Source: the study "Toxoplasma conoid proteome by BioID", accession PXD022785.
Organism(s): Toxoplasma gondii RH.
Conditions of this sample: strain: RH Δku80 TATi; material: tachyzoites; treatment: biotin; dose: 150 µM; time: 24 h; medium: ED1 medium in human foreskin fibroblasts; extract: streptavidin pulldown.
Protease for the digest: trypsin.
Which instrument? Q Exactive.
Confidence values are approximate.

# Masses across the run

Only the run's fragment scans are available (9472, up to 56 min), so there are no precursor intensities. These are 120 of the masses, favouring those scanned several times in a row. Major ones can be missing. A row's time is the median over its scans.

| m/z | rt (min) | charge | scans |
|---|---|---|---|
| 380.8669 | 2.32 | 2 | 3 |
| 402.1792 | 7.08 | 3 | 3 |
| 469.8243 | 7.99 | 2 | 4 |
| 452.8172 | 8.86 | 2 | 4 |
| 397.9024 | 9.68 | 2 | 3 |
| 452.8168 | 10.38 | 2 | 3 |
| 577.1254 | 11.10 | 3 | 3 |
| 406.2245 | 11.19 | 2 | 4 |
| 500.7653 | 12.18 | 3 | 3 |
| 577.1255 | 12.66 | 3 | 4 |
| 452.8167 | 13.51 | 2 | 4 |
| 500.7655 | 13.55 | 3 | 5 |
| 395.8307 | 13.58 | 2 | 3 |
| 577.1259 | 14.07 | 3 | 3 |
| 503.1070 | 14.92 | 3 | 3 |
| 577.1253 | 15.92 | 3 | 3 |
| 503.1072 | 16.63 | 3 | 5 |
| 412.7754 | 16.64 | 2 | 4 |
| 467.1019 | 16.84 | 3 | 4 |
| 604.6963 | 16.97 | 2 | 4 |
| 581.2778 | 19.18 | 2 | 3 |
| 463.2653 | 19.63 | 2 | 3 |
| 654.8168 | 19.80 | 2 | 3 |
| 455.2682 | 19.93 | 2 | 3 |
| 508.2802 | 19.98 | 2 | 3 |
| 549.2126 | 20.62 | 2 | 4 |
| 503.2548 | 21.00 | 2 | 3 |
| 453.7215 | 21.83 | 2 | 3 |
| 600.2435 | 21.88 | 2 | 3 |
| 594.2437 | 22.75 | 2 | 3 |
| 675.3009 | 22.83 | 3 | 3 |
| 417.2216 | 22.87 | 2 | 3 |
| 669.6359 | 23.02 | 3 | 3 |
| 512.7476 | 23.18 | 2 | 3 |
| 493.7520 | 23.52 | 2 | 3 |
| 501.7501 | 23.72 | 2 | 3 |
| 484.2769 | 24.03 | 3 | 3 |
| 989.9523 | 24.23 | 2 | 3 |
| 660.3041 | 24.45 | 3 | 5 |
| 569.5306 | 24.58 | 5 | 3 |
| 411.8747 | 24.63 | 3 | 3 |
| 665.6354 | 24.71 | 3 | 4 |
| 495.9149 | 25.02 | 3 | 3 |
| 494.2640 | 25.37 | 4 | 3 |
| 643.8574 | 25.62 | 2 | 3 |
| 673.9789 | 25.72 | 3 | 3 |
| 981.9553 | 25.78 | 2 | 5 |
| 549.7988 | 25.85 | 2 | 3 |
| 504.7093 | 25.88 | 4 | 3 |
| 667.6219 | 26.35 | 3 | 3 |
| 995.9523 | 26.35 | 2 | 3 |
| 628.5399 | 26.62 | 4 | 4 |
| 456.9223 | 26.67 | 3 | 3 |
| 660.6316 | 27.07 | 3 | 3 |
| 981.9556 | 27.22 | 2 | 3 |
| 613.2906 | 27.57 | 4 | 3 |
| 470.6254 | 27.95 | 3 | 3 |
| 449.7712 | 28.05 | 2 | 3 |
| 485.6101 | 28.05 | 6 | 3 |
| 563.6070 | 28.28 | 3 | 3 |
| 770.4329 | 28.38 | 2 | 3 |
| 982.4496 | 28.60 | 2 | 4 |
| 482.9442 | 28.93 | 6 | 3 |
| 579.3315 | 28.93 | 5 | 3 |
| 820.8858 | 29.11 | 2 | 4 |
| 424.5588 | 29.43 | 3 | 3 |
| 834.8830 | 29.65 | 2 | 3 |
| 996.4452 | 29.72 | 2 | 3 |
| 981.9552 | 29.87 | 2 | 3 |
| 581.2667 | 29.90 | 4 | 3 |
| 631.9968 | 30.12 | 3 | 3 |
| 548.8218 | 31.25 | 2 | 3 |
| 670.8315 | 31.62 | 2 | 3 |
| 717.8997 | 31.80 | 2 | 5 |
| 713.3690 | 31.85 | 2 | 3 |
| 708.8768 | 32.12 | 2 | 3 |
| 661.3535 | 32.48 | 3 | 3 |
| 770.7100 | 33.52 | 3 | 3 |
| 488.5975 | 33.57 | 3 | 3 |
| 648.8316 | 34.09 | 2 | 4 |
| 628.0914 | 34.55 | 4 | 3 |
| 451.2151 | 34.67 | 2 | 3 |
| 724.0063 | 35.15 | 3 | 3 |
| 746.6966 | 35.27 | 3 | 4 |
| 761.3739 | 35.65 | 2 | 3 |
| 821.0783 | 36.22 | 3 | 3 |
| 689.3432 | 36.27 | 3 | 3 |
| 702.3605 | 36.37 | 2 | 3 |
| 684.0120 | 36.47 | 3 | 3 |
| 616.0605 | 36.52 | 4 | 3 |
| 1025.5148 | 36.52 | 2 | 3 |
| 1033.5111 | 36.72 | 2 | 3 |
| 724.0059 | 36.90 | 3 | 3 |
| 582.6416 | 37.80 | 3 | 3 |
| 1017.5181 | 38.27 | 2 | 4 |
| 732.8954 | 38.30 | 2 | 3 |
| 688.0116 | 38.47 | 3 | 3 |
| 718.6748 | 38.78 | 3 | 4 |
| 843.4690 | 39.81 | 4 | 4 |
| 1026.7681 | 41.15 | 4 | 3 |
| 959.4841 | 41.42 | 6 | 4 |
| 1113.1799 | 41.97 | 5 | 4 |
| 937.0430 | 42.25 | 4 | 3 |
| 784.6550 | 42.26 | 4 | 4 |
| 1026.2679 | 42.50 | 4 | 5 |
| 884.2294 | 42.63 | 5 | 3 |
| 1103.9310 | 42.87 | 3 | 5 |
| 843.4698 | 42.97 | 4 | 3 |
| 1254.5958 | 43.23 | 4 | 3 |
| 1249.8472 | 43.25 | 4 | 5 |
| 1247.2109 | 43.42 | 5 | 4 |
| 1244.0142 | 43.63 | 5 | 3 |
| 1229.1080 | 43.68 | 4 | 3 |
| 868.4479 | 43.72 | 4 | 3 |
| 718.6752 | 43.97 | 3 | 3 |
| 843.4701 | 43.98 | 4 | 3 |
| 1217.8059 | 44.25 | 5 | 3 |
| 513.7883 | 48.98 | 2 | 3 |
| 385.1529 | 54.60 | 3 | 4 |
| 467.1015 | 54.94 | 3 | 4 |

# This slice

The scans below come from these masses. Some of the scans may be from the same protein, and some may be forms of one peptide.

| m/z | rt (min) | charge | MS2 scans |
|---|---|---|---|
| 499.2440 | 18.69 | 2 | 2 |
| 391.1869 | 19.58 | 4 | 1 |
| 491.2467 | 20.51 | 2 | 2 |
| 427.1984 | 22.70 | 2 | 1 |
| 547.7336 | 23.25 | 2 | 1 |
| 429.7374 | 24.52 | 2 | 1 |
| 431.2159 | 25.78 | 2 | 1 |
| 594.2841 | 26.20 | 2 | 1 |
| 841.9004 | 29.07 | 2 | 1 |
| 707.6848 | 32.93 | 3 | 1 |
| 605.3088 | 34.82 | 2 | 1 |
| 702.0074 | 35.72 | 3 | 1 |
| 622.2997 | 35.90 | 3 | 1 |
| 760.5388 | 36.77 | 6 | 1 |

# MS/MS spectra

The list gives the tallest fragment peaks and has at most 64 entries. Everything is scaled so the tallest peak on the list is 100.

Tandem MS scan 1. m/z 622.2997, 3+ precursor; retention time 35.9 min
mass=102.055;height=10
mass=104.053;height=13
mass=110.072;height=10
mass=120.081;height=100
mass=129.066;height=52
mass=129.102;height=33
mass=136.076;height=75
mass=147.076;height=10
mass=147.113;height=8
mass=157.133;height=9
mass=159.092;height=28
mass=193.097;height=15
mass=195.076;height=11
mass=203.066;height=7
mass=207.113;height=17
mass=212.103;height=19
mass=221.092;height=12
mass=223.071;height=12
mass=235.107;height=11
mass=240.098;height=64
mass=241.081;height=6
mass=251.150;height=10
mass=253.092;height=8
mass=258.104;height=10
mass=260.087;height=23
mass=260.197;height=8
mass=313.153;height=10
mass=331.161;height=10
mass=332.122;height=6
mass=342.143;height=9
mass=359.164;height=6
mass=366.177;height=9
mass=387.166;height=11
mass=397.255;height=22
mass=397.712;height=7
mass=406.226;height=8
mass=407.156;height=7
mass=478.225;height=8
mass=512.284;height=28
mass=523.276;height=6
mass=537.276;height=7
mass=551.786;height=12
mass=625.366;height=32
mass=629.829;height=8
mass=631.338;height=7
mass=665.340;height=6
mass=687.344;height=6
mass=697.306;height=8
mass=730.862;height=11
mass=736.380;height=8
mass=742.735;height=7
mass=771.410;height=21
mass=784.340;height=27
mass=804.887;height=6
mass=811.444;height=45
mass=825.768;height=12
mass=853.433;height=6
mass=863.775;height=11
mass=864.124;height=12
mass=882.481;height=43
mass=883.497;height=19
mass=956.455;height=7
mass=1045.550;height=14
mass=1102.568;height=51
Peptide matches:
* EQFSDGVGYAWIDHLK (0.99)
Annotated peaks: 120.08 F immonium | 136.08 Y immonium | 240.10 b2-H2O | 1102.57 y9 | 811.44 y6 | 882.48 y7 | 129.10 y1-H2O | 625.37 y5 | 512.28 y4 | 159.09 W immonium | 260.09 internal SDG | 397.26 y3 | 207.11 internal FS-CO | 193.10 internal GY-CO | 1045.55 y8 | 551.79 y9^2 | 221.09 internal GY | 387.17 b3-H2O | 730.86 y13^2 | 235.11 internal FS | 102.06 a1 | 110.07 H immonium | 251.15 internal HL | 366.18 internal IDH | 147.11 y1 | 253.09 internal DH | 260.20 y2 | 629.83 y11^2 | 406.23 y6^2 | 397.71 y6-NH3^2 | 203.07 internal SD | 407.16 internal FSDG | 241.08 b2-NH3 | 687.34 y12^2 | 523.28 y8^2

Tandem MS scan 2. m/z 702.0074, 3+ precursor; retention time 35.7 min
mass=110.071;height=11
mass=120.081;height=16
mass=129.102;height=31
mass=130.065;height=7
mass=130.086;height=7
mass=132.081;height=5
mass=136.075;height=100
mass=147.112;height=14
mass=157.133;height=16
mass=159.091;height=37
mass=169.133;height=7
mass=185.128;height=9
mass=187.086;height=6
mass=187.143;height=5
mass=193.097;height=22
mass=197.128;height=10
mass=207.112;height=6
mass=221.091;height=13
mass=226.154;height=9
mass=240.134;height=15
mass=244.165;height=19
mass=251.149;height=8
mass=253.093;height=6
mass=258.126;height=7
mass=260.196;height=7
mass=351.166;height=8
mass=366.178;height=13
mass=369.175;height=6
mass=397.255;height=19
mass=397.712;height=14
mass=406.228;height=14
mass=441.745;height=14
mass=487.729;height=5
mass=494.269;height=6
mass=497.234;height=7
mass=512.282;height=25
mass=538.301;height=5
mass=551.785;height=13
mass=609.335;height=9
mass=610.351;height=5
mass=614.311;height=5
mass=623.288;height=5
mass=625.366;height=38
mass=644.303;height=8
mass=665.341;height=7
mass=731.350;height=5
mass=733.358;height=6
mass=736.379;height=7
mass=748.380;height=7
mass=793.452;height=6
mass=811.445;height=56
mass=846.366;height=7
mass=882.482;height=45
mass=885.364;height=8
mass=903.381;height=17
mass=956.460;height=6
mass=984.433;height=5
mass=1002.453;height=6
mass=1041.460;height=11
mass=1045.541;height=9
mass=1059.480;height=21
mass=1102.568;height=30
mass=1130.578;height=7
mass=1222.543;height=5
Compared with scan 1, this peptide measures about 239.12 Da heavier. Recurring here: scan 1's y4, y5, y6, y6^2, y7, y8, y9 and y9^2.
Peptide matches:
* [Gln->pyro-Glu]-QKEQFSDGVGYAWIDHLK (0.99)
Annotated peaks: 136.08 Y immonium | 811.45 y6 | 882.48 y7 | 625.37 y5 | 159.09 W immonium | 129.10 y1-H2O | 1102.57 y9 | 512.28 y4 | 193.10 internal GY-CO | 1059.48 b10 | 397.26 y3 | 903.38 b8 | 120.08 F immonium | 240.13 b2 | 441.75 y7^2 | 397.71 y6-NH3^2 | 406.23 y6^2 | 147.11 y1 | 366.18 internal IDH | 551.79 y9^2 | 221.09 internal GY | 1041.46 b10-H2O | 110.07 H immonium | 1045.54 y8 | 351.17 b3-H2O | 885.36 b8-H2O | 251.15 internal HL | 644.30 b5 | 497.23 b4 | 260.20 y2 | 846.37 b7 | 130.09 y1-NH3 | 253.09 internal DH | 1002.45 b9 | 494.27 y4-H2O | 369.18 b3 | 1222.54 b11 | 984.43 b9-H2O

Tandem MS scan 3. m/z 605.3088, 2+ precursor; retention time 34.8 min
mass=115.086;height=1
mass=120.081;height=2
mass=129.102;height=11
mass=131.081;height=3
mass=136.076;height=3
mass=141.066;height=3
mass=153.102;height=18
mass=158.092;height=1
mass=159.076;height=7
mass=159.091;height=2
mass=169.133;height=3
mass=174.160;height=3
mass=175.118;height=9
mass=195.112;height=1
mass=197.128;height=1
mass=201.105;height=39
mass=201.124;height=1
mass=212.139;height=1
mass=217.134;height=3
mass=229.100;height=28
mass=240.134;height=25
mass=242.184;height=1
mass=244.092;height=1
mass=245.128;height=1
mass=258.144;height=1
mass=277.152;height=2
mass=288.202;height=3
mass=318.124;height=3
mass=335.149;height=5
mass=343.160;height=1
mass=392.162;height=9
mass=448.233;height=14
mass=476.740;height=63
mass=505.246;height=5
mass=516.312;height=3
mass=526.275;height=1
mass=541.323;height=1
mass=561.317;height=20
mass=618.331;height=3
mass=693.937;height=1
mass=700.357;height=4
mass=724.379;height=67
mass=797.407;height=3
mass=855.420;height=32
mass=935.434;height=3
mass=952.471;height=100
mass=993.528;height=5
Peptide matches:
* ASVPMYLLC[Carbamidomethyl]R (0.99)
Annotated peaks: 952.47 y7 | 724.38 y5 | 476.74 y7^2 | 201.11 internal PM-CO | 855.42 y6 | 229.10 internal PM | 240.13 b3-H2O | 561.32 y4 | 448.23 y3 | 392.16 internal PMY | 175.12 y1 | 159.08 b2 | 335.15 y2 | 505.25 internal PMYL | 169.13 internal VP-CO | 318.12 y2-NH3 | 136.08 Y immonium | 141.07 b2-H2O | 618.33 internal PMYLL | 131.08 a2 | 277.15 internal YL | 158.09 y1-NH3 | 258.14 b3 | 197.13 internal VP | 526.28 y8^2

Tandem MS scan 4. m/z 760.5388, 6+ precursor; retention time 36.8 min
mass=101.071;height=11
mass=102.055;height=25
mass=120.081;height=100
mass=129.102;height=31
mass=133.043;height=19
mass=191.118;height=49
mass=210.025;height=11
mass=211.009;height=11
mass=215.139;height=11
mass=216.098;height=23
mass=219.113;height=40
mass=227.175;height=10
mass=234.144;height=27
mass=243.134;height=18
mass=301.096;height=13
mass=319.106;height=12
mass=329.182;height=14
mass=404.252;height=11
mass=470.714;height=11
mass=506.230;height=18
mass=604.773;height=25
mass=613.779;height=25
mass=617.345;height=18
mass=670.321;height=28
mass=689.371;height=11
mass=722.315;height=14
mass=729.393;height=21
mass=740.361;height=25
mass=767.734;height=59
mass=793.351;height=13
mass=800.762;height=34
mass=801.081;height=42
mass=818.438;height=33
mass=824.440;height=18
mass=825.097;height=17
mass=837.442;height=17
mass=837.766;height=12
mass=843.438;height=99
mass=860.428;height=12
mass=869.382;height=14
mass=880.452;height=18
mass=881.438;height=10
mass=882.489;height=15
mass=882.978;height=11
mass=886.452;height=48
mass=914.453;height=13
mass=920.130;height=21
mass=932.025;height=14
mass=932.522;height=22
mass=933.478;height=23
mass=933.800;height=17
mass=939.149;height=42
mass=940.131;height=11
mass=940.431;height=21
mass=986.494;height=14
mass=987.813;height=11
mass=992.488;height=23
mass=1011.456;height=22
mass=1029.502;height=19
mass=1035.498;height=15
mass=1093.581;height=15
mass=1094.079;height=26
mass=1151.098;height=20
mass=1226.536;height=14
Peptide matches: no confident match

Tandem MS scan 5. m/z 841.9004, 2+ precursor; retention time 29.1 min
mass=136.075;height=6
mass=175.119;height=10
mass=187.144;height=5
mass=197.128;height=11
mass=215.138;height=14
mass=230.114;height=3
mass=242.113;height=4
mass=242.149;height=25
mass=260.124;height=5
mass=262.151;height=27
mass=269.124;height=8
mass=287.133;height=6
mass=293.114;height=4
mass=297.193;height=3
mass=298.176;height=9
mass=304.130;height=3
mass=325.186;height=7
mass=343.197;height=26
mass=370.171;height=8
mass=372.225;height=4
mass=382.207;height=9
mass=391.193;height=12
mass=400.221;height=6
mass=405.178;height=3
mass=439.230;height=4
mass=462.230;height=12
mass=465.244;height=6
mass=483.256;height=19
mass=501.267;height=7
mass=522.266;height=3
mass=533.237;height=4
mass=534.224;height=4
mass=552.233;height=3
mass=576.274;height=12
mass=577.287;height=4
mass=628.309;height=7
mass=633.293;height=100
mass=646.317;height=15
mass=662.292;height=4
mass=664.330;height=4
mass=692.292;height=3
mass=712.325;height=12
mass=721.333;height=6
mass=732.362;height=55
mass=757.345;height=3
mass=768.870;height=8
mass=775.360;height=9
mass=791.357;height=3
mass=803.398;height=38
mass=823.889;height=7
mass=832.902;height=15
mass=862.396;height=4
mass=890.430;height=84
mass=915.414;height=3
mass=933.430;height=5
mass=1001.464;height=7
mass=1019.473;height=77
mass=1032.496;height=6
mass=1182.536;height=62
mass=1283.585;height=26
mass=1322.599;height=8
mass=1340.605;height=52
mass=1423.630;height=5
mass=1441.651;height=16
Peptide matches: none found

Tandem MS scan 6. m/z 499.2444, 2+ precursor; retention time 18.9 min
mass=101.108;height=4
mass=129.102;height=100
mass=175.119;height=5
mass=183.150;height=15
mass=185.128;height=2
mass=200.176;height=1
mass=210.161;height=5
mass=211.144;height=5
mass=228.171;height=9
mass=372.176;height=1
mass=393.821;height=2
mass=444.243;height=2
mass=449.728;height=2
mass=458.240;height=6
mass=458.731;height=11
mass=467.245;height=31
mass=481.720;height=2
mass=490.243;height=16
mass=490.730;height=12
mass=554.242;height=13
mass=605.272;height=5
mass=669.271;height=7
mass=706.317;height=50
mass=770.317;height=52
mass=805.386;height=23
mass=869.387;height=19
Peptide matches:
* KVTDTM[Oxidation]MR (0.50)
* KVTDTMM[Oxidation]R (0.50)
Too few site-determining ions to place the modification firmly.
Annotated peaks, taking the likeliest candidate: 770.32 y6 | 706.32 y6-CH4SO | 467.25 p-CH4SO^2 | 805.39 y7-CH4SO | 869.39 y7 | 490.24 p-H2O^2 | 554.24 y4 | 490.73 p-NH3^2 | 228.17 b2 | 669.27 y5 | 175.12 y1 | 605.27 y5-CH4SO | 210.16 b2-H2O | 211.14 b2-NH3 | 101.11 a1 | 444.24 b4 | 200.18 a2

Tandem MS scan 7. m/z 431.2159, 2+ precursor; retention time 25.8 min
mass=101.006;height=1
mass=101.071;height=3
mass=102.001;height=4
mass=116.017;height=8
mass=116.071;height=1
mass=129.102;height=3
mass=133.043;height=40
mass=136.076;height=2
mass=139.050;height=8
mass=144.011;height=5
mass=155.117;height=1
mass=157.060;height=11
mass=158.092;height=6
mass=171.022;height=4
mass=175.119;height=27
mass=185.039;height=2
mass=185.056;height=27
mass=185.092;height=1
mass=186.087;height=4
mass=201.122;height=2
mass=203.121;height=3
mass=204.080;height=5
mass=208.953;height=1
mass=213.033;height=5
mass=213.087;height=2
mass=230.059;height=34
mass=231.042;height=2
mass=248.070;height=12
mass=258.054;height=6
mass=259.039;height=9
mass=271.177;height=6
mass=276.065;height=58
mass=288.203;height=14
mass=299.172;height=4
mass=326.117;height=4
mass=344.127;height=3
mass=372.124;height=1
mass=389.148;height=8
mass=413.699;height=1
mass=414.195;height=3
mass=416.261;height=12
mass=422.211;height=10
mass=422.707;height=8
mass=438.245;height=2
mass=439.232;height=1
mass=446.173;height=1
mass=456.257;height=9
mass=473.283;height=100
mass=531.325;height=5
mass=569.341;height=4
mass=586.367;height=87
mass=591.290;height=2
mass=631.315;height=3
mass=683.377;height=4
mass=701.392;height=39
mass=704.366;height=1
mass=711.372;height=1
Peptide matches:
* C[Carbamidomethyl]DLGQLR (0.99)
Annotated peaks: 473.28 y4 | 586.37 y5 | 276.07 b2 | 133.04 a1 | 701.39 y6 | 175.12 y1 | 288.20 y2 | 248.07 a2 | 416.26 y3 | 422.21 p-H2O^2 | 456.26 y4-NH3 | 422.71 p-NH3^2 | 389.15 b3 | 258.05 b2-H2O | 271.18 y2-NH3 | 158.09 y1-NH3 | 569.34 y5-NH3 | 186.09 internal GQ | 299.17 internal LGQ | 683.38 y6-H2O | 101.07 Q immonium | 414.20 internal DLGQ | 446.17 b4

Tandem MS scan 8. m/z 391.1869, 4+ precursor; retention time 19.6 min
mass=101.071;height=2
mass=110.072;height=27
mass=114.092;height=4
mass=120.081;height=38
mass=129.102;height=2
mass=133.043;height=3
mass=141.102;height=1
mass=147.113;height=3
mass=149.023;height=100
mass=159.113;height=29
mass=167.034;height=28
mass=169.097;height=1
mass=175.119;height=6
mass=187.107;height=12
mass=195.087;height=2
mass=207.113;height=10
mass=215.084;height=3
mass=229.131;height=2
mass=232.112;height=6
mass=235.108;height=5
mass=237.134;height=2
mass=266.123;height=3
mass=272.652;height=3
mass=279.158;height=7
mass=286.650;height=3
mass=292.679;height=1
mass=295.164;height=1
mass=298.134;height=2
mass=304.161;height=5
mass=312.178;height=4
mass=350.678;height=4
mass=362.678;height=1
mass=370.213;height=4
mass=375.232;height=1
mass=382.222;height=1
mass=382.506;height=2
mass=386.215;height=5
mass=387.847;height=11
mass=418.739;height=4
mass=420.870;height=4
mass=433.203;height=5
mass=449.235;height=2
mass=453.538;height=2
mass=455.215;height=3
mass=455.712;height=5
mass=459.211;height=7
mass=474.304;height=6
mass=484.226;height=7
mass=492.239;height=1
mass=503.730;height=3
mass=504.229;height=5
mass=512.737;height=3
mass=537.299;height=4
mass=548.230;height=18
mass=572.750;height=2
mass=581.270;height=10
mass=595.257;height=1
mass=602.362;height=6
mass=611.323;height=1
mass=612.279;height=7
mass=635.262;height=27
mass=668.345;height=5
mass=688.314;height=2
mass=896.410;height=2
Peptide matches:
* SVDVHQFHQGHRD (0.99)
Annotated peaks: 120.08 F immonium | 159.11 a2 | 110.07 H immonium | 187.11 b2 | 387.85 y9^3 | 581.27 y9^2 | 484.23 y4 | 612.28 y5 | 459.21 y11^3 | 504.23 y8-NH3^2 | 420.87 y10^3 | 503.73 y8-H2O^2 | 512.74 y8^2 | 298.13 y5-NH3^2 | 688.31 y11^2 | 896.41 y7 | 572.75 y9-NH3^2 | 101.07 Q immonium | 492.24 y12^3 | 595.26 y5-NH3 | 169.10 b2-H2O

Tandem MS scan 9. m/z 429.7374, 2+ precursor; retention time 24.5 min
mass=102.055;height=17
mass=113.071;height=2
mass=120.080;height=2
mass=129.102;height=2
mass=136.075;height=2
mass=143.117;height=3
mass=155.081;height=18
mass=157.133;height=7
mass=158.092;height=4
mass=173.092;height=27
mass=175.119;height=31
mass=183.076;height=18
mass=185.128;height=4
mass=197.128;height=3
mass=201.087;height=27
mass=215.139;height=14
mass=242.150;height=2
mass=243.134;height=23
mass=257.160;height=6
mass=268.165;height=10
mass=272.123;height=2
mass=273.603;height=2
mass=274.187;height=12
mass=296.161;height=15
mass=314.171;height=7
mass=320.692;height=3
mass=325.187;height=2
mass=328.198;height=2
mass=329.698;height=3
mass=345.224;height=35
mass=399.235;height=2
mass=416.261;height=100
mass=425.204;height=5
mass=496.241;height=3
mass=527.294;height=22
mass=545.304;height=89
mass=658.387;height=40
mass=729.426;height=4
Peptide matches:
* EALEAAVR (0.99)
Annotated peaks: 416.26 y4 | 545.30 y5 | 658.39 y6 | 345.22 y3 | 175.12 y1 | 201.09 b2 | 173.09 a2 | 243.13 internal LE | 527.29 y5-H2O | 183.08 b2-H2O | 102.06 a1 | 296.16 b3-H2O | 215.14 internal LE-CO | 274.19 y2 | 314.17 b3 | 157.13 internal AL-CO | 257.16 y2-NH3 | 425.20 b4-H2O | 729.43 y7 | 185.13 internal AL | 158.09 y1-NH3 | 329.70 y6^2 | 320.69 y6-H2O^2 | 496.24 b5-H2O | 328.20 y3-NH3 | 399.24 y4-NH3 | 272.12 internal EAA | 242.15 internal AAV

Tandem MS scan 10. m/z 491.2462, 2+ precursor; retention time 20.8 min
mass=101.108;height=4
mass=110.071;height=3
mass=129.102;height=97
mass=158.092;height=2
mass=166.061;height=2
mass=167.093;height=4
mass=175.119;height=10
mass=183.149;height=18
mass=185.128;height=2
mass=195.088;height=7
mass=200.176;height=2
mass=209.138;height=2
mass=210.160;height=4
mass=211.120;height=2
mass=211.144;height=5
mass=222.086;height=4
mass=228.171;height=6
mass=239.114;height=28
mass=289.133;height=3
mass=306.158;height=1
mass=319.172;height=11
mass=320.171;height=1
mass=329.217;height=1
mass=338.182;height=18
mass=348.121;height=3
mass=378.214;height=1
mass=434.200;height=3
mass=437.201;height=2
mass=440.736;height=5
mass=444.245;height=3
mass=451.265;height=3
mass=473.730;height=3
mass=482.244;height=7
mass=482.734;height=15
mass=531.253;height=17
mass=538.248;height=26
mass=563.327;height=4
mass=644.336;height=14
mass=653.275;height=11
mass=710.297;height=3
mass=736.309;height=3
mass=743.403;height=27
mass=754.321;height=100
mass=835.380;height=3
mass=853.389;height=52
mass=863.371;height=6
Peptide matches:
* KVTDTMMR (0.99)
Annotated peaks: 754.32 y6 | 853.39 y7 | 538.25 y4 | 482.73 p-NH3^2 | 653.28 y5 | 175.12 y1 | 482.24 p-H2O^2 | 228.17 b2 | 211.14 b2-NH3 | 210.16 b2-H2O | 101.11 a1 | 348.12 internal DTM | 835.38 y7-H2O | 289.13 y2-NH3 | 444.25 b4 | 736.31 y6-H2O | 200.18 a2 | 158.09 y1-NH3 | 437.20 y3 | 306.16 y2 | 329.22 b3
Probable co-eluting peptide: THVLPDGSR (2+), giving 239.11 b2 | 319.17 y3 | 338.18 b3 | 434.20 y4 | 451.27 b4 | 531.25 y5 | 644.34 y6 | 743.40 y7

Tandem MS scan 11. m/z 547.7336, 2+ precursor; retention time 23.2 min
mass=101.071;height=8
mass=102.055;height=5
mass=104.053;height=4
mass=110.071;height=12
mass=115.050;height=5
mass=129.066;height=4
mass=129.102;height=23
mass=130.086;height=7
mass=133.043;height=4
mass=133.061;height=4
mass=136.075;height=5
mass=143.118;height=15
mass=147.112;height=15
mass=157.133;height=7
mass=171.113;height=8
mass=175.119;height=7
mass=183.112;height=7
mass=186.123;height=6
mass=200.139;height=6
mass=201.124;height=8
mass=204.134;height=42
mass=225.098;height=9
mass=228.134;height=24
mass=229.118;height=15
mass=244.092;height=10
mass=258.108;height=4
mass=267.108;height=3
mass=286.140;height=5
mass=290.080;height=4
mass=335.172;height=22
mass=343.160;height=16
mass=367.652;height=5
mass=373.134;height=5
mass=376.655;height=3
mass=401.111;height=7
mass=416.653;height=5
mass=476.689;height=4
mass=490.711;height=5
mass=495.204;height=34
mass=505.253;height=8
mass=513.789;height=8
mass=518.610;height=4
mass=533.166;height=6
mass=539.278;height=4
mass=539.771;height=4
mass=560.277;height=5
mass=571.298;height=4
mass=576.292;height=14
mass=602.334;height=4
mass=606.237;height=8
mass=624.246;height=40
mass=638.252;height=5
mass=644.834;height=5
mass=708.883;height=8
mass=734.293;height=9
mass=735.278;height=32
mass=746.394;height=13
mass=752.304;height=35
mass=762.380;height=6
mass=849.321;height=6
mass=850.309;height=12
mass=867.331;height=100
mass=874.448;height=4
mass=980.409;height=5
Peptide matches:
* GGLDQEC[Carbamidomethyl]MGK (0.99)
Annotated peaks: 867.33 y7 | 204.13 y2 | 624.25 y5 | 752.30 y6 | 495.20 y4 | 735.28 y6-NH3 | 228.13 b3 | 129.10 y1-H2O | 335.17 y3 | 343.16 b4 | 143.12 internal GL-CO | 147.11 y1 | 229.12 internal LD | 850.31 y7-NH3 | 244.09 internal DQ | 734.29 y6-H2O | 171.11 internal GL | 606.24 y5-H2O | 101.07 Q immonium | 201.12 internal LD-CO | 130.09 y1-NH3 | 200.14 a3 | 849.32 y7-H2O | 186.12 y2-H2O | 533.17 internal DQEC[Carbamidomethyl] | 980.41 y8 | 286.14 internal GLD | 102.06 E immonium | 115.05 b2 | 373.13 internal DQE | 367.65 y6-H2O^2 | 490.71 y8^2 | 104.05 M immonium | 258.11 internal QE | 133.04 C(cam) immonium | 290.08 internal EC[Carbamidomethyl] | 376.66 y6^2

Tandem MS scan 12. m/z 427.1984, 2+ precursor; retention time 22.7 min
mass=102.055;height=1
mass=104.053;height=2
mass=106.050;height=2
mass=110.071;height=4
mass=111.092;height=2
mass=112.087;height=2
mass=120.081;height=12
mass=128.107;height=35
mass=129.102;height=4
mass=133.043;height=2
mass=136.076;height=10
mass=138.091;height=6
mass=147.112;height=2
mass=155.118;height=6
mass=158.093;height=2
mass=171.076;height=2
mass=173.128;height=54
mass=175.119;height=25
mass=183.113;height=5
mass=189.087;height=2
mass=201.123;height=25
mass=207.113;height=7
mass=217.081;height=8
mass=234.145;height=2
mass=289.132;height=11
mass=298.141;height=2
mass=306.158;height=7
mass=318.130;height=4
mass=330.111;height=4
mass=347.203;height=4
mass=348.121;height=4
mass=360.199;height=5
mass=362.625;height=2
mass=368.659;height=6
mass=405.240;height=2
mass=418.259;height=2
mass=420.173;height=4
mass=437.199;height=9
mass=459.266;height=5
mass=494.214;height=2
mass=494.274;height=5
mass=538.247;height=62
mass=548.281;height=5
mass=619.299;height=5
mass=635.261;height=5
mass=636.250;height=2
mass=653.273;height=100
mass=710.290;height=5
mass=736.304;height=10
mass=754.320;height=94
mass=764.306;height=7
Against scan 10, the neutral mass is about 128.10 Da lighter. Recurring here: that scan's y1, y2, y3, y4, y5 and y6. Shifted by that mass: that scan's b3 to 201.12 (b2 here).
Peptide matches:
* VTDTMMR (0.99)
Annotated peaks: 653.27 y5 | 754.32 y6 | 538.25 y4 | 173.13 a2 | 201.12 b2 | 175.12 y1 | 289.13 y2-NH3 | 736.30 y6-H2O | 437.20 y3 | 217.08 internal TD | 306.16 y2 | 368.66 y6-H2O^2 | 635.26 y5-H2O | 183.11 b2-H2O | 420.17 y3-NH3 | 318.13 internal TDT | 348.12 internal DTM | 330.11 internal DTM-H2O | 189.09 internal TD-CO | 104.05 M immonium | 158.09 y1-NH3 | 298.14 b3-H2O | 636.25 y5-NH3 | 112.09 R-NH3 immonium

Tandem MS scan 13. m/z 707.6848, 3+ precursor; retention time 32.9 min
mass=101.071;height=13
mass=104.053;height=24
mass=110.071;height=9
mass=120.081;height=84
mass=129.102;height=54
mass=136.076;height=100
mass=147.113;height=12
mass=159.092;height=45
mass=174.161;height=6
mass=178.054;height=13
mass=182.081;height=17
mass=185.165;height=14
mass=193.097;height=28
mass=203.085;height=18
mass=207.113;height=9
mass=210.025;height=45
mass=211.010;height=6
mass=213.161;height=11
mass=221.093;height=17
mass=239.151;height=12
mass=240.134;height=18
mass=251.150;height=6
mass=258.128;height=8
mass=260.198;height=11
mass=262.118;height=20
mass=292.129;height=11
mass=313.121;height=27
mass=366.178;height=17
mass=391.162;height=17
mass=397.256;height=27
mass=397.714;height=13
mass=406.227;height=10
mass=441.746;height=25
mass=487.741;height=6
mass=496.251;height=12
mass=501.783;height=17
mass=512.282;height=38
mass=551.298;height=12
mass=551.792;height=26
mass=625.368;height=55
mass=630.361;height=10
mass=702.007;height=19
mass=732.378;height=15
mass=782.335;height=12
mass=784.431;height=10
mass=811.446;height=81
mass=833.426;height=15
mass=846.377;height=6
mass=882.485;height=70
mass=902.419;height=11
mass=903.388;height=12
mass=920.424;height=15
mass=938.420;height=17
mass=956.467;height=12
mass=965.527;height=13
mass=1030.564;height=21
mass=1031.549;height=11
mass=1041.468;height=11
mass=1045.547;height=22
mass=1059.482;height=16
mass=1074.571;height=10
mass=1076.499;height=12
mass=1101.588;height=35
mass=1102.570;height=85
Compared with scan 2, this peptide measures about 17.03 Da heavier. Shared peaks include scan 2's y5, y6, y6^2, y7, y7^2, y8, y9 and y9^2. Shifted by that mass: scan 2's b10 to 1076.50.
Peptide matches:
* QKEQFSDGVGYAWIDHLK (0.99)
Annotated peaks: 136.08 Y immonium | 1102.57 y9 | 120.08 b2-H2O^2 | 811.45 y6 | 882.49 y7 | 625.37 y5 | 129.10 y1-H2O | 159.09 W immonium | 512.28 y4 | 193.10 internal GY-CO | 397.26 y3 | 551.79 y9^2 | 441.75 y7^2 | 1045.55 y8 | 702.01 p-NH3^3 | 240.13 b2-NH3 | 366.18 internal IDH | 221.09 internal GY | 1059.48 b10-NH3 | 101.07 a1 | 397.71 y6-NH3^2 | 239.15 b2-H2O | 496.25 b4-H2O | 147.11 y1 | 903.39 b8-NH3 | 1076.50 b10 | 260.20 y2 | 292.13 internal GYA | 406.23 y6^2 | 110.07 H immonium | 251.15 internal HL

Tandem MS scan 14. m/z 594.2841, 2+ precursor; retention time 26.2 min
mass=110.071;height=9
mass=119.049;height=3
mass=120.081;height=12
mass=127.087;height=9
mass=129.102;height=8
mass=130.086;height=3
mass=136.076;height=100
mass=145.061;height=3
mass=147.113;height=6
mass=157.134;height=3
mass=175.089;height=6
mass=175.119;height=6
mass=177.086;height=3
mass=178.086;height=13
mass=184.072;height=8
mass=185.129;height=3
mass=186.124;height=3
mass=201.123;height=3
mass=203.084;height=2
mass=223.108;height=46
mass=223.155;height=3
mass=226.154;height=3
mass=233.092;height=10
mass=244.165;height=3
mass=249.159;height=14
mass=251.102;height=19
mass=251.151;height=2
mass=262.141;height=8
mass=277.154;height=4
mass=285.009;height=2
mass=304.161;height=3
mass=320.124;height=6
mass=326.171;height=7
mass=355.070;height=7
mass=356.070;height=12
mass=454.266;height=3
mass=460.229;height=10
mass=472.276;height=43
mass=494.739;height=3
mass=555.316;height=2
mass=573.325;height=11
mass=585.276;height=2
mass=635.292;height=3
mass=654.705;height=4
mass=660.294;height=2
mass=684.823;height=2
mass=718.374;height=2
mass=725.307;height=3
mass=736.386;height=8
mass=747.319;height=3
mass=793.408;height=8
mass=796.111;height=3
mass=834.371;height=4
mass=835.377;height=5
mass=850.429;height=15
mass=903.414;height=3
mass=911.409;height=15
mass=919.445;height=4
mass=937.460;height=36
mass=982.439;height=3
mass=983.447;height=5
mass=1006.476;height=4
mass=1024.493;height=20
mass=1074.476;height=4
Peptide matches:
* YSSGGYTPLDK (0.99)
Annotated peaks: 136.08 Y immonium | 223.11 a2 | 472.28 y4 | 937.46 y9 | 1024.49 y10 | 251.10 b2 | 850.43 y8 | 573.33 y5 | 233.09 b2-H2O | 460.23 y9-H2O^2 | 262.14 y2 | 793.41 y7 | 129.10 y1-H2O | 736.39 y6 | 326.17 internal PLD | 320.12 b3-H2O | 147.11 y1 | 919.45 y9-H2O | 1006.48 y10-H2O | 454.27 y4-H2O | 130.09 y1-NH3 | 145.06 internal SG | 585.28 p-H2O^2 | 555.32 y5-H2O | 718.37 y6-H2O

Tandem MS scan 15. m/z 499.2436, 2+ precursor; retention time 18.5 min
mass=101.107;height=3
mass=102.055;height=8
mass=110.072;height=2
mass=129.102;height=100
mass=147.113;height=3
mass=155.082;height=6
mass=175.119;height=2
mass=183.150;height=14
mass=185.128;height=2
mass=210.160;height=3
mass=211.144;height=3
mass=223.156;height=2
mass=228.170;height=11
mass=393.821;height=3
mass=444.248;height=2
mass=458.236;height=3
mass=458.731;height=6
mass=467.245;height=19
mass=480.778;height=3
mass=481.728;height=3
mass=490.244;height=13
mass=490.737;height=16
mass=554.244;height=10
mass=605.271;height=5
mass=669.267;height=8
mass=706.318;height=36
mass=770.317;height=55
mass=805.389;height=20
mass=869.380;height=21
Compared with scan 10, the neutral mass is about 15.99 Da heavier. Shared peaks include scan 10's b2, b4 and y1. Shifted by that mass: that scan's y4 to 554.24, y5 to 669.27, y6 to 770.32, y7 to 869.38.
Peptide matches:
* KVTDTM[Oxidation]MR (0.50)
* KVTDTMM[Oxidation]R (0.50)
Too few site-determining ions to place the modification firmly.
Annotated peaks, taking the likeliest candidate: 770.32 y6 | 706.32 y6-CH4SO | 869.38 y7 | 805.39 y7-CH4SO | 467.25 p-CH4SO^2 | 490.74 p-NH3^2 | 490.24 p-H2O^2 | 228.17 b2 | 554.24 y4 | 669.27 y5 | 605.27 y5-CH4SO | 211.14 b2-NH3 | 210.16 b2-H2O | 101.11 a1 | 444.25 b4 | 175.12 y1

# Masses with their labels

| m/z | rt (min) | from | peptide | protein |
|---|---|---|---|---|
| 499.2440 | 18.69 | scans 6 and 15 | KVTDTM[Oxidation]MR (site uncertain) | asparagine synthase (glutamine-hydrolyzing) (B9PWN3) |
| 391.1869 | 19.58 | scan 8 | SVDVHQFHQGHRD | asparagine synthase (glutamine-hydrolyzing) (B9PWN3) |
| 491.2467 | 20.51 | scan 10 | KVTDTMMR | asparagine synthase (glutamine-hydrolyzing) (B9PWN3) |
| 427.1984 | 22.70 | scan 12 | VTDTMMR | asparagine synthase (glutamine-hydrolyzing) (B9PWN3) |
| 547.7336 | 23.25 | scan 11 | GGLDQEC[Carbamidomethyl]MGK | asparagine synthase (glutamine-hydrolyzing) (B9PWN3) |
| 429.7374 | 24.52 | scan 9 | EALEAAVR | asparagine synthase (glutamine-hydrolyzing) (B9PWN3) |
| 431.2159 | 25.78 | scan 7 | C[Carbamidomethyl]DLGQLR | asparagine synthase (glutamine-hydrolyzing) (B9PWN3) |
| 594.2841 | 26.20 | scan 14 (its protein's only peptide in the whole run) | YSSGGYTPLDK | CDP-alcohol phosphatidyltransferase superfamily protein (B9QAV9) (rests on one peptide) |
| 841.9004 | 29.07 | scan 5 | unlabelled | - |
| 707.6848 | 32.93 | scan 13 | QKEQFSDGVGYAWIDHLK | asparagine synthase (glutamine-hydrolyzing) (B9PWN3) |
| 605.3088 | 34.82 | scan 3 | ASVPMYLLC[Carbamidomethyl]R | asparagine synthase (glutamine-hydrolyzing) (B9PWN3) |
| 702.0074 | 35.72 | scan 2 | [Gln->pyro-Glu]-QKEQFSDGVGYAWIDHLK | asparagine synthase (glutamine-hydrolyzing) (B9PWN3) |
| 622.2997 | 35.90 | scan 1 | EQFSDGVGYAWIDHLK | asparagine synthase (glutamine-hydrolyzing) (B9PWN3) |
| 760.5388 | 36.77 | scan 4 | unlabelled | - |

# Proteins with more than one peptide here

- Scans 1, 2, 3, 6, 7, 8, 9, 10, 11, 12, 13 and 15: 9 peptides of asparagine synthase (glutamine-hydrolyzing) (TGVEG_253430, B9PWN3). These scans cover residues 33-42, 238-252, 357-366, 480-497, 503-510 and 576-588 of its 588 residues.